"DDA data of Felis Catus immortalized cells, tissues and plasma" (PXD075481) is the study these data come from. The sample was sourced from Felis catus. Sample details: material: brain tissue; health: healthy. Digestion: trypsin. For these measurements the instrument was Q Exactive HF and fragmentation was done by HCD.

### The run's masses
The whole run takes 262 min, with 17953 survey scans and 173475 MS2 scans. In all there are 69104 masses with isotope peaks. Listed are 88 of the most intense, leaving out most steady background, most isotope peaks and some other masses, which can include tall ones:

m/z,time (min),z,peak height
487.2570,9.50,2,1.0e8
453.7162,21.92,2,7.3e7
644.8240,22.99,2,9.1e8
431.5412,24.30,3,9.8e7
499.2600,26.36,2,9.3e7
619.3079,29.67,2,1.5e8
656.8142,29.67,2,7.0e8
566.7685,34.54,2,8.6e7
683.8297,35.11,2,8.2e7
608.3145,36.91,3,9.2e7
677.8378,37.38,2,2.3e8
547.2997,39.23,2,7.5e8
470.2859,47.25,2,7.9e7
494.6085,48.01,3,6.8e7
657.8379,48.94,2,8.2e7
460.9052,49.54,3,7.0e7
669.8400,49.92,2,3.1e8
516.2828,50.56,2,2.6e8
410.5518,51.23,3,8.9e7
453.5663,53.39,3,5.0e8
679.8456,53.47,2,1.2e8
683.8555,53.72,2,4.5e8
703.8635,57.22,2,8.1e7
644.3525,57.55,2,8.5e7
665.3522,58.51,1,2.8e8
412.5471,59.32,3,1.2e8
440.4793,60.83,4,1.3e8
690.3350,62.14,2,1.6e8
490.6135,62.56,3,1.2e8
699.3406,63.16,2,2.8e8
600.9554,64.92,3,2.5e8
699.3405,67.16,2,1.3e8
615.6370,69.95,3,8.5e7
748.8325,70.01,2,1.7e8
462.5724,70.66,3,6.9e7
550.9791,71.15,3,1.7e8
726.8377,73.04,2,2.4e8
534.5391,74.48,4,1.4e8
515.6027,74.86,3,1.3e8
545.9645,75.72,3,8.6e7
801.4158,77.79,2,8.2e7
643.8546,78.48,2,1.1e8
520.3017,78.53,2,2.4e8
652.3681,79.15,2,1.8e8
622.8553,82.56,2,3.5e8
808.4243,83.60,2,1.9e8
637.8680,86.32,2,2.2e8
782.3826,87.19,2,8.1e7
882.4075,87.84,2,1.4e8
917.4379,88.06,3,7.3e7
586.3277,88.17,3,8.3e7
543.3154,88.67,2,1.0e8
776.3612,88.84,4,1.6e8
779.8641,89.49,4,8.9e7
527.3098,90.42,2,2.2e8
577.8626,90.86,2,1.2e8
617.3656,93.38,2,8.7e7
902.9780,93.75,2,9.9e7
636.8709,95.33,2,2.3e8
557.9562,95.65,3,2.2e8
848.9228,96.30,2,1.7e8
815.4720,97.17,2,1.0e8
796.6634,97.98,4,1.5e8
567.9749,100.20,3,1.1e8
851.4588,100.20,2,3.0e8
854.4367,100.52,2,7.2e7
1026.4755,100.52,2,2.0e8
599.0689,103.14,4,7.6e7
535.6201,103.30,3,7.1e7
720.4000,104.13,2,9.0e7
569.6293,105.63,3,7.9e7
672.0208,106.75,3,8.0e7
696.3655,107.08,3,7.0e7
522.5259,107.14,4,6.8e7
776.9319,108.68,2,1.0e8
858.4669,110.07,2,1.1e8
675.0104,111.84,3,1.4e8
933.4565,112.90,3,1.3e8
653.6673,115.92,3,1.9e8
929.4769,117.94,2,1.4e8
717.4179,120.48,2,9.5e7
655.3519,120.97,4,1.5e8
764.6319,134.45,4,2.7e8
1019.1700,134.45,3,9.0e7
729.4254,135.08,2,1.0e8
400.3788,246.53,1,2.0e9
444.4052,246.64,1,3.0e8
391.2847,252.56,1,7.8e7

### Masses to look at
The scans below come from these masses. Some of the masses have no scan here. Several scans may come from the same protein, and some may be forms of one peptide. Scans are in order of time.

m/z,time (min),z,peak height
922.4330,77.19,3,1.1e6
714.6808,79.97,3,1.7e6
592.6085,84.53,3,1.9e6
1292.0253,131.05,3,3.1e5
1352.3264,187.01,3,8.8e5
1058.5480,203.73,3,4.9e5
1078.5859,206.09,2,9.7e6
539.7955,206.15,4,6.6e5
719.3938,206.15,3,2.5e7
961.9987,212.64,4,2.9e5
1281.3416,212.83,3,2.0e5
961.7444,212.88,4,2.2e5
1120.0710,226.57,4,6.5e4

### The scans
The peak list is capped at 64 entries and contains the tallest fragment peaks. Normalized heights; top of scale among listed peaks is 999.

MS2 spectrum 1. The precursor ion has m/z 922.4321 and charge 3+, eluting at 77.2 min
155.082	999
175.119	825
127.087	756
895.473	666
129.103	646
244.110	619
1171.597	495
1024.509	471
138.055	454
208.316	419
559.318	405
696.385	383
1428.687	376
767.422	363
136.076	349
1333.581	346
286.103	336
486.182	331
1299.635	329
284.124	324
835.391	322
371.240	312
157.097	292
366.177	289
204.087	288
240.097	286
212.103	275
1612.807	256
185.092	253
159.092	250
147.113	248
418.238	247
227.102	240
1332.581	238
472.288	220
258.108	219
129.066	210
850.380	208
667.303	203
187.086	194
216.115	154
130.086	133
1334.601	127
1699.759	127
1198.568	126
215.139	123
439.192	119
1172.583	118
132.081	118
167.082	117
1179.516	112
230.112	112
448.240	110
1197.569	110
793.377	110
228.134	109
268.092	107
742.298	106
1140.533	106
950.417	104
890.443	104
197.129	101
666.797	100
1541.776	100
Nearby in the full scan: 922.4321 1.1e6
Peptide matches: {"GPEPSGEDQQQALEQFEGAAHSTPVR": "99%"}
Explained peaks: 175.119 is y1, 371.240 is y3, 472.288 is y4, 559.318 is y5, 696.385 is y6, 767.422 is y7, 895.473 is y9, 448.240 is y9++, 1024.509 is y10, 1171.597 is y11, 1299.635 is y12, 1428.687 is y13, 1541.776 is y14, 1612.807 is y15, 155.082 is b2, 284.124 is b3, 228.134 is y4-NH3++, 1140.533 is y21-H2O++, 127.087 is a2, 129.066 is int(GA), 157.097 is int(PS-CO), 167.082 is int(PS-H2O), 185.092 is int(PS), 197.129 is int(PV), 227.102 is int(PE), 230.112 is int(EQ-CO), 240.097 is int(EQ-H2O), 258.108 is int(EQ), 486.182 is int(PSGED)

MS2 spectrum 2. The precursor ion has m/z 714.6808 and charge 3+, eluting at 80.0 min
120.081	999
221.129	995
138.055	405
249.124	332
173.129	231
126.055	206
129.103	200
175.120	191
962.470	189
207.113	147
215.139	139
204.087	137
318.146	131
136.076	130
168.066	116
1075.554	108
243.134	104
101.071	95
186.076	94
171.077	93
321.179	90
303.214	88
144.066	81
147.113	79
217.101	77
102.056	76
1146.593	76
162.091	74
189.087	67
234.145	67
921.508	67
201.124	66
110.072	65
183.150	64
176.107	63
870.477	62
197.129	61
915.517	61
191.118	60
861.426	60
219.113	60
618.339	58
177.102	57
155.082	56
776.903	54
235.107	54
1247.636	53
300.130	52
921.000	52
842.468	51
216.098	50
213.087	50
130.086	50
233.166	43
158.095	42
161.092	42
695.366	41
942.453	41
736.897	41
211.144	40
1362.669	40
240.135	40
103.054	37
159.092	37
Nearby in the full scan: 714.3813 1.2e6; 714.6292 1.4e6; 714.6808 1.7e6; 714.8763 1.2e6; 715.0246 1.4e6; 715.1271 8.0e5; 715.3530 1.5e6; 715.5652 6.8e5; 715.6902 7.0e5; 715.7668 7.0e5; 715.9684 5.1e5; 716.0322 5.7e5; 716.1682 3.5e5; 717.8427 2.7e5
Peptide matches: {"TFLETSTDTAITNEWEKR": "99%"}
Explained peaks: 175.120 is y1, 303.214 is y2, 618.339 is y4, 861.426 is y6, 962.470 is y7, 1075.554 is y8, 1146.593 is y9, 1247.636 is y10, 1362.669 is y11, 249.124 is b2, 158.095 is y1-NH3, 221.129 is a2, 161.092 is int(TS-CO), 171.077 is int(TS-H2O), 189.087 is int(TS), 197.129 is int(IT-H2O), 215.139 is int(IT), 216.098 is int(TN), 243.134 is int(LE), 102.056 is E immonium, 120.081 is F immonium, 159.092 is W immonium

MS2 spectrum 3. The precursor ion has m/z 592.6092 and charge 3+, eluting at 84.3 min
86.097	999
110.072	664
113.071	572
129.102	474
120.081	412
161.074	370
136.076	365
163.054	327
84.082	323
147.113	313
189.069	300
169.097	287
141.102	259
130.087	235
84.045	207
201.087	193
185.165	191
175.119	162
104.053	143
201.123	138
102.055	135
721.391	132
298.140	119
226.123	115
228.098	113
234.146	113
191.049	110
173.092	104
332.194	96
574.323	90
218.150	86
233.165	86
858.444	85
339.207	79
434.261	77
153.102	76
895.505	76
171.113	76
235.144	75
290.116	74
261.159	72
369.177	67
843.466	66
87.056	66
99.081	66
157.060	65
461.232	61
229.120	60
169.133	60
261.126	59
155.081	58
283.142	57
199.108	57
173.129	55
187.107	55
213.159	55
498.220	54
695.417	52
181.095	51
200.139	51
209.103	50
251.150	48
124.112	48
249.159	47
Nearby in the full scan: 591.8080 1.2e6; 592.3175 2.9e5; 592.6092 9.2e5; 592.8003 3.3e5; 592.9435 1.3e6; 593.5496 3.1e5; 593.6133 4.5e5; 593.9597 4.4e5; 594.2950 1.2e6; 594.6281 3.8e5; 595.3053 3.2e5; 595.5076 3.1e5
Peptide matches: {"GMTPAEAEMHFLENAK": "99%"}
Explained peaks: 147.113 is y1, 218.150 is y2, 332.194 is y3, 461.232 is y4, 574.323 is y5, 721.391 is y6, 858.444 is y7, 189.069 is b2, 290.116 is b3, 129.102 is y1-H2O, 130.087 is y1-NH3, 200.139 is y2-H2O, 201.123 is y2-NH3, 161.074 is a2, 141.102 is int(PA-CO), 169.097 is int(PA), 171.113 is int(TP-CO), 173.092 is int(AE-CO), 199.108 is int(TP), 201.087 is int(AE), 233.165 is int(FL-CO), 261.159 is int(FL), 298.140 is int(PAE), 369.177 is int(PAEA), 498.220 is int(PAEAE), 84.045 is E-H2O immonium, 84.082 is K-NH3 immonium, 86.097 is L/I immonium, 87.056 is N immonium, 102.055 is E immonium, 104.053 is M immonium, 110.072 is H immonium, 120.081 is F immonium

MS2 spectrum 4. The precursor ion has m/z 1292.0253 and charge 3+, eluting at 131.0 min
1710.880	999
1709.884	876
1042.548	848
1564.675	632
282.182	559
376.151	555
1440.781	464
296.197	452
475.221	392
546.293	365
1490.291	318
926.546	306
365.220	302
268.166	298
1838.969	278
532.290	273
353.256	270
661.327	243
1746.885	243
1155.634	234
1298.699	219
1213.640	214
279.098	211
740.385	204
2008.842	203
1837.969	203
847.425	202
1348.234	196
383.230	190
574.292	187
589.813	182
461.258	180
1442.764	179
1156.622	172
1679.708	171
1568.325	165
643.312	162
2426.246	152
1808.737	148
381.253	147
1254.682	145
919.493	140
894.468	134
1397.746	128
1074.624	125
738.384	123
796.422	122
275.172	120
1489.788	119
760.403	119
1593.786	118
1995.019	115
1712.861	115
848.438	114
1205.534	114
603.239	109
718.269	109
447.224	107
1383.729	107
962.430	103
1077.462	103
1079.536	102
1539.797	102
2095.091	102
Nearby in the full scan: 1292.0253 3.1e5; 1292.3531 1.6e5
Peptide matches: {"LPAVGGNEGVGQVVAVGSSVTGVKPGDWVIPANAGLGTWR as its M+2 isotope": "80%", "LPAVGGNEGVGQ(+0.98)VVAVGSSVTGVKPGDWVIPANAGLGTWR as its M+1 isotope": "10%"}
A deamidated peptide is hard to tell from a heavier isotope of the unmodified one.
Explained peaks (best match): 760.403 is y7, 1042.548 is y10, 1155.634 is y11, 1254.682 is y12, 1440.781 is y13, 1709.884 is y16, 1837.969 is y17, 919.493 is y17++, 2095.091 is y20, 1489.788 is y30++, 282.182 is b3, 381.253 is b4, 738.384 is b8, 894.468 is b10, 1079.536 is b12, 353.256 is a4, 268.166 is int(PAV), 1490.291 is y30++ iso1, 1710.880 is y16 iso1, 1838.969 is y17 iso1

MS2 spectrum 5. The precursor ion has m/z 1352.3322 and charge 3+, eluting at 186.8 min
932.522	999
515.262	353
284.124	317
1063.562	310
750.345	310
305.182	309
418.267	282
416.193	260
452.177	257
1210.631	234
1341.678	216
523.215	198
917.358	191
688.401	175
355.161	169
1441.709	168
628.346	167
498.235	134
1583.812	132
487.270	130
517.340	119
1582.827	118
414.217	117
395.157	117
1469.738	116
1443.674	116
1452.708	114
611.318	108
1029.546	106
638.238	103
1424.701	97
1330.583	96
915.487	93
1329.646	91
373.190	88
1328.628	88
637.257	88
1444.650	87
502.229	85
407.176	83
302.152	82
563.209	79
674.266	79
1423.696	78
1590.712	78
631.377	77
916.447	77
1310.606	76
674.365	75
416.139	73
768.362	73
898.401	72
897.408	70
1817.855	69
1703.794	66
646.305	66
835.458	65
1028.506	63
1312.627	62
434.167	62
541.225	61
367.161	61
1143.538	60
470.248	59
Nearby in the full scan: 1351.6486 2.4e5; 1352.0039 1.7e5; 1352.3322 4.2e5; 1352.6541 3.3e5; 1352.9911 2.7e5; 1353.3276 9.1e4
Peptide matches: {"EGPEGANLFIYHLPQEFGDQDLLQM(+15.99)FMPFGNVVSAK": "35%", "EGPEGANLFIYHLPQEFGDQDLLQMFM(+15.99)PFGNVVSAK": "20%"}
These differ only in where the modification sits.
Explained peaks (best match): 305.182 is y3, 284.124 is b3, 541.225 is b6, 1028.506 is b10, 1328.628 is b12, 1441.709 is b13, 395.157 is b4-H2O, 452.177 is b5-H2O, 523.215 is b6-H2O, 637.257 is b7-H2O, 638.238 is b7-NH3, 750.345 is b8-H2O, 897.408 is b9-H2O, 898.401 is b9-NH3, 1423.696 is b13-H2O, 302.152 is int(PFG), 355.161 is int(PQE), 414.217 is int(IYH), 416.139 is int(GDQD), 416.193 is int(PFGN), 502.229 is int(PQEF), 515.262 is int(PFGNV), 1424.701 is b13-H2O iso1

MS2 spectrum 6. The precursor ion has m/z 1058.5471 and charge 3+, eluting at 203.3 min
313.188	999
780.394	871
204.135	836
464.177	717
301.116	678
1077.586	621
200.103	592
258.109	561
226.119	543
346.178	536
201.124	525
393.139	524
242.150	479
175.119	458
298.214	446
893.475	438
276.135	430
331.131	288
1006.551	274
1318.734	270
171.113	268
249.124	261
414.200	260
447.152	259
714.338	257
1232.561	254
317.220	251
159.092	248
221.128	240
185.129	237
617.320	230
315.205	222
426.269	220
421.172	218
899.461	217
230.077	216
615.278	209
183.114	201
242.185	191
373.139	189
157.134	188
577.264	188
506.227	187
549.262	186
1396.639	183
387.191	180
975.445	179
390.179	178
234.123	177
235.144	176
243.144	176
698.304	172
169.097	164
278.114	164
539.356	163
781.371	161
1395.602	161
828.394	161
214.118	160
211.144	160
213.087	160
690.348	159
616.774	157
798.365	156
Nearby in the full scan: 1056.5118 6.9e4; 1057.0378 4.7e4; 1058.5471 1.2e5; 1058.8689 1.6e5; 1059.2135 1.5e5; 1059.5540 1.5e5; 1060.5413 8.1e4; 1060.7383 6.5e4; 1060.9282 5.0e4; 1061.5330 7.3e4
Peptide matches: {"NKDQEVNFQEYVTFLGALALIYNDALKG": "99%"}
Explained peaks: 204.135 is y2, 317.220 is y3, 617.320 is y6, 780.394 is y7, 893.475 is y8, 1006.551 is y9, 1077.586 is y10, 1318.734 is y13, 243.144 is b2, 615.278 is b5, 714.338 is b6, 828.394 is b7, 975.445 is b8, 1232.561 is b10, 616.774 is b10++, 1395.602 is b11, 698.304 is b11++, 798.365 is b13++, 226.119 is b2-NH3, 242.150 is int(LGA), 298.214 is int(LAL), 301.116 is int(NDA), 313.188 is int(GALA), 390.179 is int(NFQ), 393.139 is int(YND), 414.200 is int(NDAL), 421.172 is int(QEY), 464.177 is int(YNDA), 506.227 is int(IYND)

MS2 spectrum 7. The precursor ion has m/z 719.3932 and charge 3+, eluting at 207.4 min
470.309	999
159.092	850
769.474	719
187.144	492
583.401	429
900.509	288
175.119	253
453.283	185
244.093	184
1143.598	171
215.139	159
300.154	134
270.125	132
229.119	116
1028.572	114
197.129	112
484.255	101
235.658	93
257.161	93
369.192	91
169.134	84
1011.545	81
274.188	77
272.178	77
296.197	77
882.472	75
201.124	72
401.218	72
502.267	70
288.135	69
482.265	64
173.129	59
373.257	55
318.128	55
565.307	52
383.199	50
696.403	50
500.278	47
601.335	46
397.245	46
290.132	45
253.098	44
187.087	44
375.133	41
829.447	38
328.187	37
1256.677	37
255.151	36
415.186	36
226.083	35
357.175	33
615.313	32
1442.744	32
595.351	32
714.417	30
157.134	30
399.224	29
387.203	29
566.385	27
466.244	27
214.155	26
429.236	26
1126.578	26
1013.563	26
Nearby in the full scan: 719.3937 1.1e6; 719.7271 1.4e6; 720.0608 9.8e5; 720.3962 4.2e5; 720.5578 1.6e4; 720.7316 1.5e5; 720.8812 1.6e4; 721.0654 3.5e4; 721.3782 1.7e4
Peptide matches: {"TLWTVLDAIDQMWLPVVR": "99%"}
Explained peaks: 175.119 is y1, 274.188 is y2, 373.257 is y3, 470.309 is y4, 235.658 is y4++, 769.474 is y6, 900.509 is y7, 1028.572 is y8, 1143.598 is y9, 1442.744 is y12, 215.139 is b2, 401.218 is b3, 502.267 is b4, 601.335 is b5, 714.417 is b6, 829.447 is b7, 1013.563 is b9, 257.161 is y2-NH3, 453.283 is y4-NH3, 1011.545 is y8-NH3, 1126.578 is y9-NH3, 197.129 is b2-H2O, 484.255 is b4-H2O, 696.403 is b6-H2O, 882.472 is b8-H2O, 187.144 is a2, 173.129 is int(TV-CO), 201.124 is int(TV), 229.119 is int(LD), 244.093 is int(DQ), 270.125 is int(WT-H2O), 288.135 is int(WT), 290.132 is int(MW-CO), 296.197 is int(PVV), 300.154 is int(LDA), 318.128 is int(MW), 328.187 is int(VLD), 357.175 is int(IDQ), 369.192 is int(WTV-H2O), 375.133 is int(DQM), 387.203 is int(WTV), 399.224 is int(VLDA), 415.186 is int(DAID), 429.236 is int(TVLD), 159.092 is W immonium

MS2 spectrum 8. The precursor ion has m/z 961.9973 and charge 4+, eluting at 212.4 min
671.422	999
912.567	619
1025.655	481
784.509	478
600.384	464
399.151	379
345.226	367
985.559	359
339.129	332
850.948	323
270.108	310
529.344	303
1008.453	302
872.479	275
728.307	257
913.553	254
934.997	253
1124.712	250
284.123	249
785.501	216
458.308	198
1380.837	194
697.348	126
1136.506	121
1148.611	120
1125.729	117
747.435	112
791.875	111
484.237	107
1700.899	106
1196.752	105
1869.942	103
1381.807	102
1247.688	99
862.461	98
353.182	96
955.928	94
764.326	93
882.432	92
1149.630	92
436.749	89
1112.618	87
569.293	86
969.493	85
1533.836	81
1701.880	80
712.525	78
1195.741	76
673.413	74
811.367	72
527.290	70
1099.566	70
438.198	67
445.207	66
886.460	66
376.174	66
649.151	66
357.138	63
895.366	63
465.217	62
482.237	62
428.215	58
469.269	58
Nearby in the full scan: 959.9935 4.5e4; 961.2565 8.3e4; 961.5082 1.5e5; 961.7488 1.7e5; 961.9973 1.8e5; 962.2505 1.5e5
Peptide matches: {"MLMDFEQLQPGDSVIQNASNSGVGQAVIQIAAALGLR as its M+3 isotope": "45%", "MLMDFEQLQPGDSVIQN(+0.98)ASNSGVGQAVIQIAAALGLR as its M+2 isotope": "20%", "MLMDFEQLQPGDSVIQNASN(+0.98)SGVGQAVIQIAAALGLR as its M+2 isotope": "20%"}
A deamidated peptide is hard to tell from a heavier isotope of the unmodified one.
Explained peaks (best match): 345.226 is y3, 458.308 is y4, 529.344 is y5, 600.384 is y6, 671.422 is y7, 784.509 is y8, 912.567 is y9, 1025.655 is y10, 1124.712 is y11, 1195.741 is y12, 1380.837 is y14, 376.174 is b3, 895.366 is b7, 1008.453 is b8, 1136.506 is b9, 270.108 is int(PGD), 569.293 is int(PGDSVI), 1196.752 is y12 iso1

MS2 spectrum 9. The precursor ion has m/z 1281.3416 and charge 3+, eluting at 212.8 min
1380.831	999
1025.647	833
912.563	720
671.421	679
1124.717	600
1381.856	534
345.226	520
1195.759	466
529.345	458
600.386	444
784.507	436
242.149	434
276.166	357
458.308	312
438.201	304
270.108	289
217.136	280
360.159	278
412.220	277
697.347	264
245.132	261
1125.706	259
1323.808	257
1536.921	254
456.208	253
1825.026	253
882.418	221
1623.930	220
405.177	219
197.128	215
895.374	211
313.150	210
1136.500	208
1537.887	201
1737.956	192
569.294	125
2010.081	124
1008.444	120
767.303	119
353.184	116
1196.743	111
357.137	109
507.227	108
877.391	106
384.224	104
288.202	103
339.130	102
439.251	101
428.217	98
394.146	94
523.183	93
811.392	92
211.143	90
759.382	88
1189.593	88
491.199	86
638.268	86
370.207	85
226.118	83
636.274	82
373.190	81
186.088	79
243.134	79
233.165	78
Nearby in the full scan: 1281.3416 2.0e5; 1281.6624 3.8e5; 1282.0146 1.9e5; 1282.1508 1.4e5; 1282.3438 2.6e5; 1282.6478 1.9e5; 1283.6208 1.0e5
Peptide matches: {"MLMDFEQLQPGDSVIQNASNSGVGQAVIQIAAALGLR": "98%"}
Explained peaks: 288.202 is y2, 345.226 is y3, 458.308 is y4, 529.345 is y5, 600.386 is y6, 671.421 is y7, 784.507 is y8, 912.563 is y9, 1025.647 is y10, 1124.717 is y11, 1195.759 is y12, 1323.808 is y13, 1380.831 is y14, 1536.921 is y16, 1825.026 is y19, 2010.081 is y21, 245.132 is b2, 491.199 is b4, 638.268 is b5, 767.303 is b6, 895.374 is b7, 1008.444 is b8, 1136.500 is b9, 217.136 is a2, 186.088 is int(NA), 226.118 is int(QP), 242.149 is int(QL), 270.108 is int(PGD), 360.159 is int(LMD), 370.207 is int(QLQ), 384.224 is int(QIAA), 394.146 is int(MDF), 405.177 is int(FEQ), 456.208 is int(PGDSV), 507.227 is int(LMDF), 523.183 is int(MDFE), 569.294 is int(PGDSVI)

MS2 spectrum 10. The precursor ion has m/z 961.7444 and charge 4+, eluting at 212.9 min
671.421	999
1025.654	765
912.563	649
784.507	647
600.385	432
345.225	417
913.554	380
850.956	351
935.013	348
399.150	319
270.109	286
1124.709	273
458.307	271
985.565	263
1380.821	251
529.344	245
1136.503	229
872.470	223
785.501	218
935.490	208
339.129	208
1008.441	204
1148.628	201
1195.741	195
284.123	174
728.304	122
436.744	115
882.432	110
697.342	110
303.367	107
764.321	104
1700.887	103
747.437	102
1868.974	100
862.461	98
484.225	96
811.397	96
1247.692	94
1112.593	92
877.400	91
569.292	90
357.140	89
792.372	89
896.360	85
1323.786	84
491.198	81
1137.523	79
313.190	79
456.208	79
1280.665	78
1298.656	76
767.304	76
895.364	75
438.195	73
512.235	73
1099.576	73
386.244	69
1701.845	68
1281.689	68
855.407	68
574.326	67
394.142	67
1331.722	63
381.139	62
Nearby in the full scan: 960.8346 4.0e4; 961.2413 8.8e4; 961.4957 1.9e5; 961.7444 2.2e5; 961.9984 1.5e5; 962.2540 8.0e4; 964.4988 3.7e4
Peptide matches: {"MLMDFEQLQPGDSVIQNASNSGVGQAVIQIAAALGLR as its M+2 isotope": "35%", "MLMDFEQLQPGDSVIQN(+0.98)ASNSGVGQAVIQIAAALGLR as its M+1 isotope": "25%", "MLMDFEQLQPGDSVIQNASN(+0.98)SGVGQAVIQIAAALGLR as its M+1 isotope": "25%", "MLMDFEQLQPGDSVIQ(+0.98)NASNSGVGQAVIQIAAALGLR as its M+1 isotope": "5%"}
A deamidated peptide is hard to tell from a heavier isotope of the unmodified one.
Explained peaks (best match): 345.225 is y3, 458.307 is y4, 529.344 is y5, 600.385 is y6, 671.421 is y7, 784.507 is y8, 912.563 is y9, 1025.654 is y10, 1124.709 is y11, 1195.741 is y12, 1323.786 is y13, 1380.821 is y14, 491.198 is b4, 767.304 is b6, 895.364 is b7, 1008.441 is b8, 1136.503 is b9, 270.109 is int(PGD), 357.140 is int(PGDS), 394.142 is int(MDF), 456.208 is int(PGDSV), 569.292 is int(PGDSVI), 896.360 is b7 iso1

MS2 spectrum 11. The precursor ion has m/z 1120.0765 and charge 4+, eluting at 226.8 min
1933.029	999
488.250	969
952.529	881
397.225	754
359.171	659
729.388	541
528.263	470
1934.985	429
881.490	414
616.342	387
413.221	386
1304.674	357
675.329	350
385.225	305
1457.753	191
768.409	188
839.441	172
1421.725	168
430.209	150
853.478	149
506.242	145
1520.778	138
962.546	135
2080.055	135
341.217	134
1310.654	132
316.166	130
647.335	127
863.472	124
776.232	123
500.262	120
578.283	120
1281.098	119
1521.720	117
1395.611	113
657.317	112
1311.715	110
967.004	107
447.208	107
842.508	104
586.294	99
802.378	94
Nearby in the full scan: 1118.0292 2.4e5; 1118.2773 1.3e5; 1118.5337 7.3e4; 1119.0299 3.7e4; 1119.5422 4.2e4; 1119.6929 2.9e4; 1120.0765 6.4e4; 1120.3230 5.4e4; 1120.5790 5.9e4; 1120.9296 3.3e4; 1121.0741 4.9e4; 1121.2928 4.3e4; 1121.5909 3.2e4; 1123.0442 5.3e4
Peptide matches: {"LPLGVC(+57.02)AGIAPFNFPAMIPLWMFPMAIVC(+57.02)GNTFLLKPSER as its M+1 isotope": "85%"}
Explained peaks: 488.250 is y4, 616.342 is y5, 842.508 is y7, 1421.725 is y12, 1520.778 is y13, 1933.029 is y17, 967.004 is y17++, 2080.055 is y18, 768.409 is b8, 881.490 is b9, 952.529 is b10, 1457.753 is b14, 863.472 is b9-H2O, 316.166 is int(APF), 359.171 is int(PFN), 397.225 is int(PLW), 413.221 is int(PAMI), 430.209 is int(LGVC(+57.02)), 447.208 is int(FPAM), 506.242 is int(PFNF), 528.263 is int(PLWM), 578.283 is int(LWMF), 675.329 is int(PLWMF)

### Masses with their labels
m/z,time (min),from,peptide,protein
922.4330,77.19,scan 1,GPEPSGEDQQQALEQFEGAAHSTPVR,EPB41L3
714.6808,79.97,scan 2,TFLETSTDTAITNEWEKR,EPB41L3
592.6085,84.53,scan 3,GMTPAEAEMHFLENAK,EPB41L3
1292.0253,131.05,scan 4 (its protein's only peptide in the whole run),LPAVGGNEGVGQVVAVGSSVTGVKPGDWVIPANAGLGTWR as its M+2 isotope (uncertain),MECR (rests on one peptide)
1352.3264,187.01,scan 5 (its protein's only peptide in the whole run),EGPEGANLFIYHLPQEFGDQDLLQM(+15.99)FMPFGNVVSAK (only a guess),"CELF1, if the peptide is right (rests on one peptide)"
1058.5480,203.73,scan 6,NKDQEVNFQEYVTFLGALALIYNDALKG,S100A6
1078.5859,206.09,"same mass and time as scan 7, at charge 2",TLWTVLDAIDQMWLPVVR,PGAM1
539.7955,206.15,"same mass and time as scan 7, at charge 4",TLWTVLDAIDQMWLPVVR,PGAM1
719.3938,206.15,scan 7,TLWTVLDAIDQMWLPVVR,PGAM1
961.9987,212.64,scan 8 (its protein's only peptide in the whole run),MLMDFEQLQPGDSVIQNASNSGVGQAVIQIAAALGLR as its M+3 isotope (uncertain),MECR (rests on one peptide)
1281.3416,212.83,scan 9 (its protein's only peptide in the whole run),MLMDFEQLQPGDSVIQNASNSGVGQAVIQIAAALGLR,MECR (rests on one peptide)
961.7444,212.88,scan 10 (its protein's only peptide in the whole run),MLMDFEQLQPGDSVIQNASNSGVGQAVIQIAAALGLR as its M+2 isotope (uncertain),MECR (rests on one peptide)
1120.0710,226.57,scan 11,LPLGVC(+57.02)AGIAPFNFPAMIPLWMFPMAIVC(+57.02)GNTFLLKPSER as its M+1 isotope,ALDH6A1

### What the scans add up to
- Scans 1, 2 and 3: 3 peptides of FERM domain-containing protein (EPB41L3, A0ABI7W948). These scans cover residues 57-82, 299-314 and 783-800 of its 1434 residues.
- Scans 4, 8, 9 and 10: 2 peptides of Enoyl-[acyl-carrier-protein] reductase, mitochondrial (MECR, A0ABI8A2T1). These scans cover residues 100-139 and 174-210 of its 371 residues.